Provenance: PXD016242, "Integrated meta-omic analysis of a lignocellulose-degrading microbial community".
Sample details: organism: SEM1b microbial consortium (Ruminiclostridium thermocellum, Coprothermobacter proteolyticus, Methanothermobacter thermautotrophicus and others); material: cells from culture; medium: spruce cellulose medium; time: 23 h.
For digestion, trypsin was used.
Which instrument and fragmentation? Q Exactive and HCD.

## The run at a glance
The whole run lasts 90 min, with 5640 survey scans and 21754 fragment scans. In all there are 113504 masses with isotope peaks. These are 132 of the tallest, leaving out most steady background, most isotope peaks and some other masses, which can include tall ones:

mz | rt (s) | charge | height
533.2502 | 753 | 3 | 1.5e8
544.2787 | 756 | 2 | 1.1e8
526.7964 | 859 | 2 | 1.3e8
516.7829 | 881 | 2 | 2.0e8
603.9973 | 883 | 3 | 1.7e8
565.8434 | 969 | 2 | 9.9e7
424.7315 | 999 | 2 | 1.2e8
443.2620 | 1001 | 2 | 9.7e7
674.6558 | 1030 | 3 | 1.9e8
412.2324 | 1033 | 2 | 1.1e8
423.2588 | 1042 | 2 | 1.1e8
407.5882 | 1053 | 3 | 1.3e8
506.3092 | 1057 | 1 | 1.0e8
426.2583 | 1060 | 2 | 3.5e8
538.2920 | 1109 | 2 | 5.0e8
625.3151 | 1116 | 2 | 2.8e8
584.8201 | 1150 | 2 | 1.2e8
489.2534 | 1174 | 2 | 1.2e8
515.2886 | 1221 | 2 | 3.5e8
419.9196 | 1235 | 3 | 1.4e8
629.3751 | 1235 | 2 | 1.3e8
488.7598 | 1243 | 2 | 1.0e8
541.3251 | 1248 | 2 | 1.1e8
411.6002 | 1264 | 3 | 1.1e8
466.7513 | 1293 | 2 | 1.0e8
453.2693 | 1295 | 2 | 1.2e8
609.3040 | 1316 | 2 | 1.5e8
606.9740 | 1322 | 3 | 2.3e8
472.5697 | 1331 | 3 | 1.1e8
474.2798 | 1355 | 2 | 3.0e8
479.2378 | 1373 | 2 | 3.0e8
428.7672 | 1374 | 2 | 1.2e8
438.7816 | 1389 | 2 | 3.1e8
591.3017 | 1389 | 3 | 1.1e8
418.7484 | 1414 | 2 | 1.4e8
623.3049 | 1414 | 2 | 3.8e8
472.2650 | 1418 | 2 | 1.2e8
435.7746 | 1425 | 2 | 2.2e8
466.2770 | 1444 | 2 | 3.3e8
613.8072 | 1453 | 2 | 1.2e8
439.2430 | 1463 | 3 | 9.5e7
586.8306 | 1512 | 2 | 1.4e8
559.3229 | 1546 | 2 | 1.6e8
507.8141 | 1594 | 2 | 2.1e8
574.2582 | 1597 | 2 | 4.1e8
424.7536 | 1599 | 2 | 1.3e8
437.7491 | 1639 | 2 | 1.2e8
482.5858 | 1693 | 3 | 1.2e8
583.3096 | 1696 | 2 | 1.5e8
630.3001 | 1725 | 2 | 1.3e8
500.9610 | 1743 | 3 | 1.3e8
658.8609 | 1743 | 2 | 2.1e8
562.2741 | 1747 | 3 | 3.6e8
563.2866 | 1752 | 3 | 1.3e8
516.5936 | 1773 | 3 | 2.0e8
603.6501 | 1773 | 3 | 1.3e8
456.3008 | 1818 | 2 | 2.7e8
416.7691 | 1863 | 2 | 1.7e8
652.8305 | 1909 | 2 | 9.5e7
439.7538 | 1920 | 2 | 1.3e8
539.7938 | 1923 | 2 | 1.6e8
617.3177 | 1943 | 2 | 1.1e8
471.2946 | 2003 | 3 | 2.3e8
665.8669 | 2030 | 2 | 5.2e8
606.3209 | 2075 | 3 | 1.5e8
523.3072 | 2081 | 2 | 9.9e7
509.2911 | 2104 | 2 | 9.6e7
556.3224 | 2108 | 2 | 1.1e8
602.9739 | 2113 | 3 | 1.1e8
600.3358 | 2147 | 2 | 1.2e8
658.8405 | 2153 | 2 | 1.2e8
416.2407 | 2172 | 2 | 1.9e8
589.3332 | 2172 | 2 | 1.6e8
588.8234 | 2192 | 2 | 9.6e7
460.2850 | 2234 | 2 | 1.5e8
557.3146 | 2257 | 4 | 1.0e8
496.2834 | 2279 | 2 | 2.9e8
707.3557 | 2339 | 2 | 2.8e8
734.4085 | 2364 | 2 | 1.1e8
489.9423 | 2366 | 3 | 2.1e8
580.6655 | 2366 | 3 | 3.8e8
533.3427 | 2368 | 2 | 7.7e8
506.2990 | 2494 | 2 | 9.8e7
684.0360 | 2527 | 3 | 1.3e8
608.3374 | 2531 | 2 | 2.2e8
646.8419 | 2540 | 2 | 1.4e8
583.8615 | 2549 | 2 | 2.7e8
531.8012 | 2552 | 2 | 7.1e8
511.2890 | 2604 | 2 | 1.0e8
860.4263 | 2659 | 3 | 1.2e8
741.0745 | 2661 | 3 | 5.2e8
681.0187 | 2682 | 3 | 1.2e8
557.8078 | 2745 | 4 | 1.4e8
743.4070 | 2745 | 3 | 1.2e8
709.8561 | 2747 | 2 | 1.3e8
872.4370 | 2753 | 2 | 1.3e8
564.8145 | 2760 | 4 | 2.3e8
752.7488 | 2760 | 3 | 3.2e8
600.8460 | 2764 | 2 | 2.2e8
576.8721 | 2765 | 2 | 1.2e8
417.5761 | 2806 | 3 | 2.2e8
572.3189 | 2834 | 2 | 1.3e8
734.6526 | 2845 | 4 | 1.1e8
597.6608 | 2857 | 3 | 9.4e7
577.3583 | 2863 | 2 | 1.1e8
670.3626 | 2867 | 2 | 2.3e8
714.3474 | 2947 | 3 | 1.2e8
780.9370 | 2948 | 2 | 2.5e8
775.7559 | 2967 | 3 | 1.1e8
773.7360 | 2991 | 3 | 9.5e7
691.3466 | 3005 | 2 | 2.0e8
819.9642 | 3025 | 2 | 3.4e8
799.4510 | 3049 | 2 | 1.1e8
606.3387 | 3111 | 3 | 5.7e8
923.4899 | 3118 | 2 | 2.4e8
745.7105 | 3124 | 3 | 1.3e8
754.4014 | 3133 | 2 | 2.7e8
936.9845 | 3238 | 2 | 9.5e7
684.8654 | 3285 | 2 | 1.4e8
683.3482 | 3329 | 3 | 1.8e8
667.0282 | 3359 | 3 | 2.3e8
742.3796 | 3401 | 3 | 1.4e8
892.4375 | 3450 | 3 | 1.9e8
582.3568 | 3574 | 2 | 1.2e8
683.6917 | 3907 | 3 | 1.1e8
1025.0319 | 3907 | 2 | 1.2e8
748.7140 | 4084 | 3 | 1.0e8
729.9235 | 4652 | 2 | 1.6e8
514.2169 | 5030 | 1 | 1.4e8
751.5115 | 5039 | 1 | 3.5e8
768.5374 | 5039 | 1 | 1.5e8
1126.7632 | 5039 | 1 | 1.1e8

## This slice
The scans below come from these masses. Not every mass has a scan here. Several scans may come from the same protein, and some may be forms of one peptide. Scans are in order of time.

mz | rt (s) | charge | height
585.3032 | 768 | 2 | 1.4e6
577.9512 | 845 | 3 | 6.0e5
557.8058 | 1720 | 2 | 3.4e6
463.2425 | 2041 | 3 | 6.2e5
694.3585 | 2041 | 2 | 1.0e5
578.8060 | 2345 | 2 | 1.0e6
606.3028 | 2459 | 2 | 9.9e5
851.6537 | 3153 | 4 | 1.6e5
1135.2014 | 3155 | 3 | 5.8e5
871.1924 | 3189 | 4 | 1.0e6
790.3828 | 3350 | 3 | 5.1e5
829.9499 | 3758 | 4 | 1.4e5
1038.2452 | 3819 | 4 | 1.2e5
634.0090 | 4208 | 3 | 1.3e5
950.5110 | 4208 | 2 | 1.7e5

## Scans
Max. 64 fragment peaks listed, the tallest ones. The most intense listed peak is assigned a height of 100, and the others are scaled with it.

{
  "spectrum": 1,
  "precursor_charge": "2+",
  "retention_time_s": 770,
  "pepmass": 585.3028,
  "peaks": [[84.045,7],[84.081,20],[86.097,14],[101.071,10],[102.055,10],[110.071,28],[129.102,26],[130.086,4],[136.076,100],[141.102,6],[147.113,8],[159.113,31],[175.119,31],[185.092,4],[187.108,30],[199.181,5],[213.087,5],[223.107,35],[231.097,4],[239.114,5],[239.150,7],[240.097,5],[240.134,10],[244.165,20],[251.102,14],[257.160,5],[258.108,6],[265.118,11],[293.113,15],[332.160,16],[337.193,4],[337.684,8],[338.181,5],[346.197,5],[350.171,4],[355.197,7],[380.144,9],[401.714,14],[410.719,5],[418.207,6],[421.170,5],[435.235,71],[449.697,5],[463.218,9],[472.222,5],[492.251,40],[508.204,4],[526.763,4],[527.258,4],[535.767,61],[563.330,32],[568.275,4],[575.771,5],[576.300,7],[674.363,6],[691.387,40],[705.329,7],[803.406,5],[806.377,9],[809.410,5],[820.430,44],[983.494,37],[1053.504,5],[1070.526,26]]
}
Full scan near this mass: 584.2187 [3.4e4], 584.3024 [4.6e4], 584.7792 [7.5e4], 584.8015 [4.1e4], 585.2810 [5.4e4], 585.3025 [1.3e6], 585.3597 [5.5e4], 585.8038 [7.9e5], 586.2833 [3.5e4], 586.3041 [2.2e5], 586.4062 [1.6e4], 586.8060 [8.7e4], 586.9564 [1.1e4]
Fragment matches: imm. E-H2O = 84.05, imm. K-NH3 = 84.08, imm. Q = 101.07, imm. E = 102.06, imm. Y = 136.08, a2 = 159.11, y1 = 175.12, b2 = 187.11, int(SY-CO) = 223.11, int(EQ-H2O) = 240.10, int(SY) = 251.10, int(QK) = 257.16, int(EQ) = 258.11, int(YE-CO) = 265.12, int(YE) = 293.11, b3-H2O = 332.16, y5-NH3^2 = 337.68, y2 = 338.18, y5^2 = 346.20, b3 = 350.17, int(SYE) = 380.14, y6-H2O^2 = 401.71, y6^2 = 410.72, y3-NH3 = 418.21, int(YEQ) = 421.17, y3 = 435.24, y7^2 = 492.25, int(SYEQ) = 508.20, y8-H2O^2 = 526.76, y8-NH3^2 = 527.26, y8^2 = 535.77, y4 = 563.33, prec-H2O^2 = 576.30, y5-NH3 = 674.36, y5 = 691.39, y6-NH3 = 803.41, y6 = 820.43, y7 = 983.49, y8-NH3 = 1053.50, y8 = 1070.53
Proposed peptide: VSYEQKPYR - 0.99

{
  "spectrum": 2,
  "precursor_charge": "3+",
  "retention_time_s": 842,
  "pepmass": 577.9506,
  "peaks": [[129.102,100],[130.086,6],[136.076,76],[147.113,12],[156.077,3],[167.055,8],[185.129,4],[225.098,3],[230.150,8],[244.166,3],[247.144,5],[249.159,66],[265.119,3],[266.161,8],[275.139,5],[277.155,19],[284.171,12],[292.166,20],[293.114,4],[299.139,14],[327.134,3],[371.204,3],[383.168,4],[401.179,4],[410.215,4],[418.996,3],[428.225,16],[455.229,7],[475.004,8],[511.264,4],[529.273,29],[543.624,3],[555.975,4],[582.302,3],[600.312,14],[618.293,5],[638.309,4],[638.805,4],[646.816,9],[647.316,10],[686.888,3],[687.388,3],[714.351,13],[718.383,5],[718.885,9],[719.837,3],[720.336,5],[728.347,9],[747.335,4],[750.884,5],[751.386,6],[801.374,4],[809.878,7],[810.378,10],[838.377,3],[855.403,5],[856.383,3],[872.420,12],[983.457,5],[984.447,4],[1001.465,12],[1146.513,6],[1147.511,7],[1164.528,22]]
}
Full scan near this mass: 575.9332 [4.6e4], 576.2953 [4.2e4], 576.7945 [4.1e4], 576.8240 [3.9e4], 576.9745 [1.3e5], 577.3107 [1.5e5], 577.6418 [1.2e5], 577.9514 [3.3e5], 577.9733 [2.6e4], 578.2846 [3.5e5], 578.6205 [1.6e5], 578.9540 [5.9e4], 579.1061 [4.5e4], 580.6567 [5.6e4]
Fragment matches: y1-H2O = 129.10, y1-NH3 = 130.09, imm. Y = 136.08, y1 = 147.11, int(SH) = 225.10, a2 = 249.16, int(YE-CO) = 265.12, y2-H2O = 266.16, b2 = 277.16, y2 = 284.17, int(YK) = 292.17, int(YE) = 293.11, int(YY-CO) = 299.14, int(YY) = 327.13, y3 = 371.20, int(TGSH) = 383.17, y4-H2O = 410.22, y4 = 428.23, int(YYK) = 455.23, y5-H2O = 511.26, y5 = 529.27, y6-H2O = 582.30, y6 = 600.31, int(YYKY) = 618.29, y12^2 = 646.82, y12^2 iso1 = 647.32, y7 = 714.35, y13-NH3^2 = 719.84, y13-NH3^2 iso1 = 720.34, y13^2 = 728.35, y14^2 = 809.88, y14^2 iso1 = 810.38, y9-NH3 = 855.40, y9 = 872.42, y10-H2O = 983.46, y10-NH3 = 984.45, y10 = 1001.47, y11-H2O = 1146.51, y11-NH3 = 1147.51, y11 = 1164.53
Proposed peptide: IYYKYEGTNATGSHK - 0.99

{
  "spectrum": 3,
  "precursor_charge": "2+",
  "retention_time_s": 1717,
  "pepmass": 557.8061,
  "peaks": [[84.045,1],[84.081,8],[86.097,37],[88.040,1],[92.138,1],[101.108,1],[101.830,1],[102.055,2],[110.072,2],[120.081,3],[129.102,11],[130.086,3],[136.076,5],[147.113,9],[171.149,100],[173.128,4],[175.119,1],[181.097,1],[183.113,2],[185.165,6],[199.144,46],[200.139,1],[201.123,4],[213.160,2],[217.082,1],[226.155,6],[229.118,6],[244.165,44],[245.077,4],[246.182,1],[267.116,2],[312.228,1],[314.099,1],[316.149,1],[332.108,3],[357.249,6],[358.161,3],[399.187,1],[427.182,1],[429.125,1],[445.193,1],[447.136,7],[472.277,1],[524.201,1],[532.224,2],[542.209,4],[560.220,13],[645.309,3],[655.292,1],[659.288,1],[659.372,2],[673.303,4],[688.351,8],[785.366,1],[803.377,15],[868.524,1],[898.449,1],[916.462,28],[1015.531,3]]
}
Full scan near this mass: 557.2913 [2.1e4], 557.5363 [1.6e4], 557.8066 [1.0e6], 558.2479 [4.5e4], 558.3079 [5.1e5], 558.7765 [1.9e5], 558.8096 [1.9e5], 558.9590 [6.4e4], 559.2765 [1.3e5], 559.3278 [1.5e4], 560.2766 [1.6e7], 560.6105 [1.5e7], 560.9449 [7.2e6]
Fragment matches: imm. E-H2O = 84.05, imm. K-NH3 = 84.08, imm. L/I = 86.10, imm. D = 88.04, imm. K = 101.11, imm. E = 102.06, y1-H2O = 129.10, y1-NH3 = 130.09, y1 = 147.11, a2 = 171.15, int(VL-CO) = 185.17, b2 = 199.14, int(LD-CO) = 201.12, int(VL) = 213.16, int(ES) = 217.08, y2-H2O = 226.16, int(LD) = 229.12, y2 = 244.17, int(DE) = 245.08, b3 = 312.23, int(DES-H2O) = 314.10, int(SDI) = 316.15, int(DES) = 332.11, y3 = 357.25, int(LDE) = 358.16, int(LDES) = 445.19, int(DESD) = 447.14, y4 = 472.28, y6 = 688.35, y7-H2O = 785.37, y7 = 803.38, y8-H2O = 898.45, y8 = 916.46, y9 = 1015.53
Proposed peptide: VVLDESDIPK - 0.99

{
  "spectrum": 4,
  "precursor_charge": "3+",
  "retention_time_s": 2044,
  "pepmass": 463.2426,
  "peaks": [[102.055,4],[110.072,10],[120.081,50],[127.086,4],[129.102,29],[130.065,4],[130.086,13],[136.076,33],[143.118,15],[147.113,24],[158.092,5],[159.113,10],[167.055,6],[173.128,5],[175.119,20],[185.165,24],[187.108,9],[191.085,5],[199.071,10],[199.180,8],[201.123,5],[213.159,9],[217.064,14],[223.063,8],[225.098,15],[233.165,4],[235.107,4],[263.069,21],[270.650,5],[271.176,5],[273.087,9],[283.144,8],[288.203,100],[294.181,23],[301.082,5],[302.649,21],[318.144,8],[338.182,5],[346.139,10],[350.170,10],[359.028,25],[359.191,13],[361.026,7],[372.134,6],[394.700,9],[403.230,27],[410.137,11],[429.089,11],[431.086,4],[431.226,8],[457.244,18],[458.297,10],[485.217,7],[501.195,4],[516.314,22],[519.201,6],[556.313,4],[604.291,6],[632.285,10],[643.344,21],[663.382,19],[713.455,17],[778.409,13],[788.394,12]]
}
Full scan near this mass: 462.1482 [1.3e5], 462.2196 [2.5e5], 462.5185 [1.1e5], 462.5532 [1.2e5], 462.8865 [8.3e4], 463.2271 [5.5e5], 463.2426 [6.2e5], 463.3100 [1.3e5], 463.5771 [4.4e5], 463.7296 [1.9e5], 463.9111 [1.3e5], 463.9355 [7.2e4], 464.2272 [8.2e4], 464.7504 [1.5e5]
Fragment matches: imm. H = 110.07, imm. F = 120.08, y1-H2O = 129.10, y1-NH3 = 130.09, imm. Y = 136.08, y1 = 147.11, a2 = 173.13, b2 = 201.12, y2 = 294.18, b3 = 338.18, int(SVY) = 350.17, int(SHM(ox)) = 372.13, y3 = 457.24, b4 = 485.22, int(SHM(ox)F) = 519.20, y4 = 556.31, a5 = 604.29, b5 = 632.29, y5 = 643.34
Proposed peptide: ISHM(ox)FISVYFK - 0.99

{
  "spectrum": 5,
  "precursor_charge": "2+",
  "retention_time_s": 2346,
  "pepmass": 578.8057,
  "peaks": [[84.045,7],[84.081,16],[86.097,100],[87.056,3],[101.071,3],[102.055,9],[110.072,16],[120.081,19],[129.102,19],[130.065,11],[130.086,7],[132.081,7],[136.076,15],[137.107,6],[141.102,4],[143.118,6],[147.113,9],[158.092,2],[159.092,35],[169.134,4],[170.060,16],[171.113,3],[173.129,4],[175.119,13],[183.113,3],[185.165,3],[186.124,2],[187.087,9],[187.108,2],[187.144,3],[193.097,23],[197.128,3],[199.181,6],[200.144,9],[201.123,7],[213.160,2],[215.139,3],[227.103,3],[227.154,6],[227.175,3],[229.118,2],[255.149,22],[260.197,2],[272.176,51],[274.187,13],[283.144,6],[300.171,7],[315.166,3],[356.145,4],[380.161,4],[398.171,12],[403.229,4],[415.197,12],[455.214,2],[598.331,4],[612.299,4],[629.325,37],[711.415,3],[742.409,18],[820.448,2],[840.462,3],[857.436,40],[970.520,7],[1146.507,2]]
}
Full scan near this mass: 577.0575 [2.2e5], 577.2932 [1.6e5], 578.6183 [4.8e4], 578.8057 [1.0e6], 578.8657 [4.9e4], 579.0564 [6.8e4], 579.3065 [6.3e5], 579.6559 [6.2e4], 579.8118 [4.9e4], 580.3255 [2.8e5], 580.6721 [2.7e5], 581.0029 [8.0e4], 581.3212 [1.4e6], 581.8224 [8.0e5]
Fragment matches: imm. E-H2O = 84.05, imm. L/I = 86.10, imm. E = 102.06, y1-NH3 = 158.09, imm. W = 159.09, y1 = 175.12, int(ID-CO) = 201.12, int(PE) = 227.10, int(ID) = 229.12, a2 = 272.18, y2 = 274.19, b2 = 300.17, y5^2 = 315.17, int(PEE) = 356.15, y3 = 403.23, b3 = 415.20, int(DIPE) = 455.21, y5-NH3 = 612.30, y5 = 629.33, y6 = 742.41, y7 = 857.44, y8 = 970.52
Proposed peptide: WIDIPEEVR - 0.99

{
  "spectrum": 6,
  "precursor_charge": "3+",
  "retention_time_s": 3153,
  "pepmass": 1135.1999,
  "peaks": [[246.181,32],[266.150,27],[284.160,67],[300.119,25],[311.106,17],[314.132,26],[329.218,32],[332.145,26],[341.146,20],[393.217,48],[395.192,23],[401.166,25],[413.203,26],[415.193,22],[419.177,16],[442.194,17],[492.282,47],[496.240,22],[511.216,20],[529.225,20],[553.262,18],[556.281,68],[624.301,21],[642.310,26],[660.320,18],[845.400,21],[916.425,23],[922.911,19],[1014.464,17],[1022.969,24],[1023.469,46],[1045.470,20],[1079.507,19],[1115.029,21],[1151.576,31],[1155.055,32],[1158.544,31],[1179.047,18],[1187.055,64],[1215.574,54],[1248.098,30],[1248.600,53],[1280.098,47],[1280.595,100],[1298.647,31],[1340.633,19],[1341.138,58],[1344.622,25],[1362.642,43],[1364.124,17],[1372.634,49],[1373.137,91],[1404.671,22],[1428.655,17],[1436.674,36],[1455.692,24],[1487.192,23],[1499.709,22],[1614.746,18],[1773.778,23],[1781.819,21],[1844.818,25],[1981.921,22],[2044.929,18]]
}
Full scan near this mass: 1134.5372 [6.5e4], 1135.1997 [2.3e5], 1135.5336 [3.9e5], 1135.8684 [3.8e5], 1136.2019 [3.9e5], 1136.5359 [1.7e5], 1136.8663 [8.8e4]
Fragment matches: y2 = 246.18, b3-H2O = 284.16, int(YM(ox)) = 311.11, int(TET-H2O) = 314.13, y3-CH4SO = 329.22, int(TET) = 332.15, y3 = 393.22, b4-H2O = 413.20, int(STET) = 419.18, y4-CH4SO = 492.28, y4 = 556.28, b7-H2O = 642.31, b7 = 660.32, b9 = 845.40, y7 = 916.43, y15^2 = 922.91, y17^2 = 1022.97, y17^2 iso1 = 1023.47, y8 = 1045.47, y18^2 = 1079.51, y19^2 = 1115.03, y10-CH4SO = 1151.58, y21-CH4SO^2 = 1155.06, y9 = 1158.54, y21^2 = 1187.06, y10 = 1215.57, y22-CH4SO^2 = 1248.10, y22-CH4SO^2 iso1 = 1248.60, y22^2 = 1280.10, y22^2 iso1 = 1280.60, y11-CH4SO = 1298.65, y24-CH4SO^2 = 1340.63, y24-CH4SO^2 iso1 = 1341.14, y11-H2O = 1344.62, y11 = 1362.64, y24-NH3^2 = 1364.12, y24^2 = 1372.63, y24^2 iso1 = 1373.14, y26-CH4SO^2 = 1404.67, y26^2 = 1436.67, y27^2 = 1487.19, y12 = 1499.71, y14 = 1773.78, y15 = 1844.82, y17 = 2044.93
Proposed peptide: LSTETGAGQWGSALSLAC(cam)NHFGLEC(cam)TVYM(ox)VK - 0.99

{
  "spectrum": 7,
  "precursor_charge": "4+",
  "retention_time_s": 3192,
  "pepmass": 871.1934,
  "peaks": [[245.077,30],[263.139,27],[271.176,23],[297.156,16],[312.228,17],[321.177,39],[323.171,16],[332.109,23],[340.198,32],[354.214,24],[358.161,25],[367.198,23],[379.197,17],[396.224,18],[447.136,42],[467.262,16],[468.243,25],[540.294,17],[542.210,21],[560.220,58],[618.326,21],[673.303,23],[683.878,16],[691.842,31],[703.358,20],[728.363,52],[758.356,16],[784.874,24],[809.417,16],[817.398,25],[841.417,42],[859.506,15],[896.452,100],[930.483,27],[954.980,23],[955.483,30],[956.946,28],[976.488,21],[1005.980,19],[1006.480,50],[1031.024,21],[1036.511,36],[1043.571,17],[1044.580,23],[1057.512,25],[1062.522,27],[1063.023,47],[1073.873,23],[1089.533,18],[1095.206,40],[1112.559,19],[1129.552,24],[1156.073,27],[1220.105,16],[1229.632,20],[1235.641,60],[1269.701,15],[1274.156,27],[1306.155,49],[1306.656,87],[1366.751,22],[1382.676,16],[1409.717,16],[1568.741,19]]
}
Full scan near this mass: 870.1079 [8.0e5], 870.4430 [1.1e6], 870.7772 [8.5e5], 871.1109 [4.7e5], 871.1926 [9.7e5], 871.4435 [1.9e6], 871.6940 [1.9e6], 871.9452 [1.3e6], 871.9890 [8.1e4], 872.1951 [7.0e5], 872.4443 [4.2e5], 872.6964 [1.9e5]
Fragment matches: b3 = 312.23, y3 = 321.18, int(DES) = 332.11, int(PNK) = 340.20, int(PKQ) = 354.21, int(LDE) = 358.16, int(DESD) = 447.14, y4 = 468.24, int(PKQW) = 540.29, y11^2 = 618.33, y12^2 = 691.84, int(PKQWY) = 703.36, y6 = 728.36, b7 = 758.36, y14^2 = 784.87, y15-CH4SO^2 = 809.42, int(PKQWYN) = 817.40, y15^2 = 841.42, y8 = 896.45, y17^2 = 954.98, y17^2 iso1 = 955.48, y18^2 = 1036.51, y27^3 = 1057.51, y28^3 = 1095.21, y19^2 = 1129.55, y11 = 1235.64, y22-CH4SO^2 = 1274.16, y22^2 = 1306.16, y22^2 iso1 = 1306.66, y12 = 1382.68, y14 = 1568.74
Proposed peptide: VVLDESDIPKQWYNILADM(ox)PNKPAPYFSSK - 0.99

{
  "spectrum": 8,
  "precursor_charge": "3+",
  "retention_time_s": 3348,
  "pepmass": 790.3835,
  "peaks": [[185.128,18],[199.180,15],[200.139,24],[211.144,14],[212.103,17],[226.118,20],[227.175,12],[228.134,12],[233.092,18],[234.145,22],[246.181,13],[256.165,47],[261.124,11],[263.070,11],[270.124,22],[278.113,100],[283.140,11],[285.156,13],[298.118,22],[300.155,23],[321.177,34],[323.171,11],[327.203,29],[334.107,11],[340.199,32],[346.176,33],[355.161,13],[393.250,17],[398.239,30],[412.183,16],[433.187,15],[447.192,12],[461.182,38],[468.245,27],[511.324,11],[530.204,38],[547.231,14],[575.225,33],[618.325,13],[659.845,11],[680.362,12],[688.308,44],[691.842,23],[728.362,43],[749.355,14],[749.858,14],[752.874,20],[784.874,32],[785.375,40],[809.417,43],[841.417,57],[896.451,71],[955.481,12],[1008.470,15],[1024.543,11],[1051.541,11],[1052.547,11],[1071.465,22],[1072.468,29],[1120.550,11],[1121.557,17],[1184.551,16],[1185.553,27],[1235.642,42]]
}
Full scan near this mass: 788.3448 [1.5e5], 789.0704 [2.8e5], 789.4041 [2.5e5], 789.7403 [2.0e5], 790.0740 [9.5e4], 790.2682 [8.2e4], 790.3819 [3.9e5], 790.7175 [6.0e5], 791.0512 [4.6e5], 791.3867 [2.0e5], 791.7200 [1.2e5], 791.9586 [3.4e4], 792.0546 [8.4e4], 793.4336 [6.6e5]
Compared with scan 7, this peptide measures about 1112.62 Da lighter. Recurring here: that scan's y4, y6, y8, y11, y11^2, y12^2, y14^2 and y15^2.
Fragment matches: y2 = 234.15, a2 = 270.12, b2 = 298.12, int(LAD) = 300.16, y3 = 321.18, int(ADM(ox)) = 334.11, int(PNK) = 340.20, a3 = 433.19, int(LADM(ox)) = 447.19, b3 = 461.18, y4 = 468.25, a4 = 547.23, b4 = 575.23, y11^2 = 618.33, y12-CH4SO^2 = 659.85, b5 = 688.31, y12^2 = 691.84, y6 = 728.36, y13^2 = 749.36, y13^2 iso1 = 749.86, y14-CH4SO^2 = 752.87, y14^2 = 784.87, y14^2 iso1 = 785.38, y15-CH4SO^2 = 809.42, y15^2 = 841.42, y8 = 896.45, y9 = 1024.54, y19-H2O^2 = 1120.55, y10-NH3 = 1121.56, y11 = 1235.64
Proposed peptide: (pyro)-QWYNILADM(ox)PNKPAPYFSSK - 0.99

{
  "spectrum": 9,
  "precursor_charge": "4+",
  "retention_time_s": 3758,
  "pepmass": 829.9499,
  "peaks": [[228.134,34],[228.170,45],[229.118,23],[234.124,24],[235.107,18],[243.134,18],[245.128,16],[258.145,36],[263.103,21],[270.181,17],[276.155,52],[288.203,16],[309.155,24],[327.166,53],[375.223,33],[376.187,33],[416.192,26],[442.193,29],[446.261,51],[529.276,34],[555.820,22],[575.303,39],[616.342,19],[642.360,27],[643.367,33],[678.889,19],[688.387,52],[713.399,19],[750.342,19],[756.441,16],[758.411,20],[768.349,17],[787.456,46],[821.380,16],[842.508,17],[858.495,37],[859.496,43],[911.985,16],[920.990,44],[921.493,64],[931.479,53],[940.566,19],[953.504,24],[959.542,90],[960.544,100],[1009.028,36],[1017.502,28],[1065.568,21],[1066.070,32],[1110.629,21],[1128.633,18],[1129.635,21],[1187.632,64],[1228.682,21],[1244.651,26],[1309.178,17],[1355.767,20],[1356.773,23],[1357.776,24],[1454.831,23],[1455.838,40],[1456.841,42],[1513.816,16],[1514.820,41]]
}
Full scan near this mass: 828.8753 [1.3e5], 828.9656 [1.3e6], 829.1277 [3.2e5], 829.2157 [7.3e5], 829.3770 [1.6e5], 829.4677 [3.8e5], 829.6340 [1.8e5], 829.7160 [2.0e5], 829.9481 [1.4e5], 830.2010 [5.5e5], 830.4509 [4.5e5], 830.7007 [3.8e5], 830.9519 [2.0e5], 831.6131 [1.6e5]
Fragment matches: y2 = 288.20, y5 = 616.34, y7 = 842.51, y17^2 = 1009.03, y18^2 = 1065.57, y18^2 iso1 = 1066.07, y21^2 = 1244.65
Proposed peptide: LLLDFVQNPFITEESVEKEKDIIAQEIR - 0.60

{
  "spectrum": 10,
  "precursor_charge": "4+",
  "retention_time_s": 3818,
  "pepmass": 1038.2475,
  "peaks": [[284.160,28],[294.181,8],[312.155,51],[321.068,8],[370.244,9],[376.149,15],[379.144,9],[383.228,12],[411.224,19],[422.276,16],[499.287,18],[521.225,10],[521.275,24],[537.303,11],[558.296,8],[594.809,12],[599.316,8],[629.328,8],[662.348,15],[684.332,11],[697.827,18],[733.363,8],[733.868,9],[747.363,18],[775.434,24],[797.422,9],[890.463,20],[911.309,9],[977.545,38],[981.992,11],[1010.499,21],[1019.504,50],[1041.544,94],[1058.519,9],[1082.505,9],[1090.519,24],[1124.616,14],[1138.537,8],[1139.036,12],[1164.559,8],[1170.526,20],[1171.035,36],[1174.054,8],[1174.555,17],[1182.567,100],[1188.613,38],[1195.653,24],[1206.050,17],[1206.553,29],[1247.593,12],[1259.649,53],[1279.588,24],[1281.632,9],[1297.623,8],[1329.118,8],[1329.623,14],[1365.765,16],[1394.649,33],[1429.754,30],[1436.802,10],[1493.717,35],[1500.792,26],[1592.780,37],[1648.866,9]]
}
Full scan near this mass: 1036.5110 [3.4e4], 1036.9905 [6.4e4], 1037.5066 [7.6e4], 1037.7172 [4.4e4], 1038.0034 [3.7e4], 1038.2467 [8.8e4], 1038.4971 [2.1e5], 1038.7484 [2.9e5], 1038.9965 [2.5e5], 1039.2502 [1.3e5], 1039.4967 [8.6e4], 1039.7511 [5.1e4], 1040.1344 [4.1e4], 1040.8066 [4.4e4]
Fragment matches: y2 = 294.18, int(PDV) = 312.16, int(C(cam)C(cam)) = 321.07, b3 = 370.24, int(YPD) = 376.15, int(FAC(cam)) = 379.14, int(PDVV) = 411.22, y3 = 422.28, b4 = 499.29, int(EYLD) = 521.23, y8^2 = 521.28, y4 = 537.30, int(PDVVF) = 558.30, y9^2 = 594.81, int(PDVVFA) = 629.33, b5 = 662.35, y5 = 684.33, b11^2 = 697.83, b12^2 = 747.36, b6 = 775.43, y6 = 797.42, b7 = 890.46, y8-CH4SO = 977.55, y18^2 = 981.99, y19^2 = 1010.50, b8 = 1019.50, y8 = 1041.54, y20-CH4SO^2 = 1058.52, y20^2 = 1090.52, y9-CH4SO = 1124.62, y21-CH4SO^2 = 1138.54, y21-CH4SO^2 iso1 = 1139.04, b9-H2O = 1164.56, y21^2 = 1170.53, y21^2 iso1 = 1171.04, y22-CH4SO^2 = 1174.05, y22-CH4SO^2 iso1 = 1174.56, b9 = 1182.57, y9 = 1188.61, y10-CH4SO = 1195.65, y22^2 = 1206.05, y22^2 iso1 = 1206.55, y23-CH4SO^2 = 1247.59, y10 = 1259.65, y23^2 = 1279.59, y24^2 = 1329.12, y24^2 iso1 = 1329.62, y12-CH4SO = 1365.77, b11 = 1394.65, y12 = 1429.75, y13-CH4SO = 1436.80, b12 = 1493.72, y13 = 1500.79, b13 = 1592.78
Proposed peptide: KQLEYLDEYPDVVFAC(cam)C(cam)GGGSNFAGIAFPFLM(ox)DKFK - 0.99

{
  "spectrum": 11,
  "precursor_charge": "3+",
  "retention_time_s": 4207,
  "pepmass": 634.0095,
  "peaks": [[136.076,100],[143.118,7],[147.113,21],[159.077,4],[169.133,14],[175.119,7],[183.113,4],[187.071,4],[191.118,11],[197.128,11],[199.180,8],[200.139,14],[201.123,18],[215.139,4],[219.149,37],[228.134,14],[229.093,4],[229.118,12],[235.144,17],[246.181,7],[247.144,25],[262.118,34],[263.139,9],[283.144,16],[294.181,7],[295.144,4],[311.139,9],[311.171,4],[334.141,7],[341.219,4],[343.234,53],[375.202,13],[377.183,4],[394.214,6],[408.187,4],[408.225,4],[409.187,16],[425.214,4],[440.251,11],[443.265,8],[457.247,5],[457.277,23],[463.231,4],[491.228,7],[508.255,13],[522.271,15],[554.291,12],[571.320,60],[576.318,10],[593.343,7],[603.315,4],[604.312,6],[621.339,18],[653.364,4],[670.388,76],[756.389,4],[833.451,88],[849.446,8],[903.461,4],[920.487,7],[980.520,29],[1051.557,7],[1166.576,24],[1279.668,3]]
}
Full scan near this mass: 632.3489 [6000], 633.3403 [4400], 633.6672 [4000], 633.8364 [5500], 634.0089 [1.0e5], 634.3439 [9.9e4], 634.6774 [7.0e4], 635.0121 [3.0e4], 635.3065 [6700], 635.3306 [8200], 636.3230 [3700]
Fragment matches: imm. Y = 136.08, y1 = 147.11, int(DA-CO) = 159.08, int(PV-CO) = 169.13, int(DA) = 187.07, int(PV) = 197.13, int(NL-CO) = 200.14, int(LD-CO) = 201.12, a2 = 219.15, int(NL) = 228.13, int(NN) = 229.09, int(LD) = 229.12, int(YV-CO) = 235.14, y2 = 246.18, b2 = 247.14, int(FN) = 262.12, int(YV) = 263.14, int(FY-CO) = 283.14, int(FF) = 295.14, int(FY) = 311.14, int(NPV) = 311.17, int(DAF) = 334.14, int(NLL) = 341.22, y3 = 343.23, int(FNL) = 375.20, int(YVN) = 377.18, b3 = 394.21, int(FFN) = 409.19, int(VNNP) = 425.21, y4-NH3 = 440.25, y4 = 457.28, b4-NH3 = 491.23, b4 = 508.26, int(FFNL) = 522.27, y5-NH3 = 554.29, y5 = 571.32, a5 = 593.34, b5-NH3 = 604.31, b5 = 621.34, y6-NH3 = 653.36, y6 = 670.39, y7 = 833.45, b7 = 849.45, b8-NH3 = 903.46, b8 = 920.49, y8 = 980.52, y9 = 1051.56, y10 = 1166.58, y11 = 1279.67
Proposed peptide: VFFNLLDAFYVNNPVK - 0.99

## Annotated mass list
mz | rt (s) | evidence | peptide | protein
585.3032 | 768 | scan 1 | VSYEQKPYR | trpB
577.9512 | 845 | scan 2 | IYYKYEGTNATGSHK | trpB
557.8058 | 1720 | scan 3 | VVLDESDIPK | trpB
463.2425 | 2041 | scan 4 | ISHM(ox)FISVYFK | Peptidase M16 domain protein (A3DE38)
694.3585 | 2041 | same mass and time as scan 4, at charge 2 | ISHM(ox)FISVYFK | Peptidase M16 domain protein (A3DE38)
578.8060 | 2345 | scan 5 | WIDIPEEVR | trpB
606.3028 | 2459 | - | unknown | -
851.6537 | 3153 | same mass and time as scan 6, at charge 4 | LSTETGAGQWGSALSLAC(cam)NHFGLEC(cam)TVYM(ox)VK | trpB
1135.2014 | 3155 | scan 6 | LSTETGAGQWGSALSLAC(cam)NHFGLEC(cam)TVYM(ox)VK | trpB
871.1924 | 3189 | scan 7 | VVLDESDIPKQWYNILADM(ox)PNKPAPYFSSK | trpB
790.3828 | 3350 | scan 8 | (pyro)-QWYNILADM(ox)PNKPAPYFSSK | trpB
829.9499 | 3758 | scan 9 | LLLDFVQNPFITEESVEKEKDIIAQEIR (uncertain) | Peptidase M16 domain protein (A3DE38), if the peptide is right
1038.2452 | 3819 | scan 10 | KQLEYLDEYPDVVFAC(cam)C(cam)GGGSNFAGIAFPFLM(ox)DKFK | trpB
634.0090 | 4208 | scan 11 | VFFNLLDAFYVNNPVK | Peptidase M16 domain protein (A3DE38)
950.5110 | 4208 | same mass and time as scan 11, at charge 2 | VFFNLLDAFYVNNPVK | Peptidase M16 domain protein (A3DE38)

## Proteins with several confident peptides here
- Scans 1, 2, 3, 5, 6, 7, 8 and 10: 8 peptides of Tryptophan synthase beta chain (trpB, A3DER4, Acetivibrio thermocellus). These scans cover residues 9-38, 66-74, 101-115, 134-173 and 250-285 of its 454 residues.
- Scans 4 and 11: 2 peptides of Peptidase M16 domain protein (Cthe_0985, A3DE38, Acetivibrio thermocellus). These scans cover residues 156-171 and 377-387 of its 427 residues. Scan 9 may belong here too.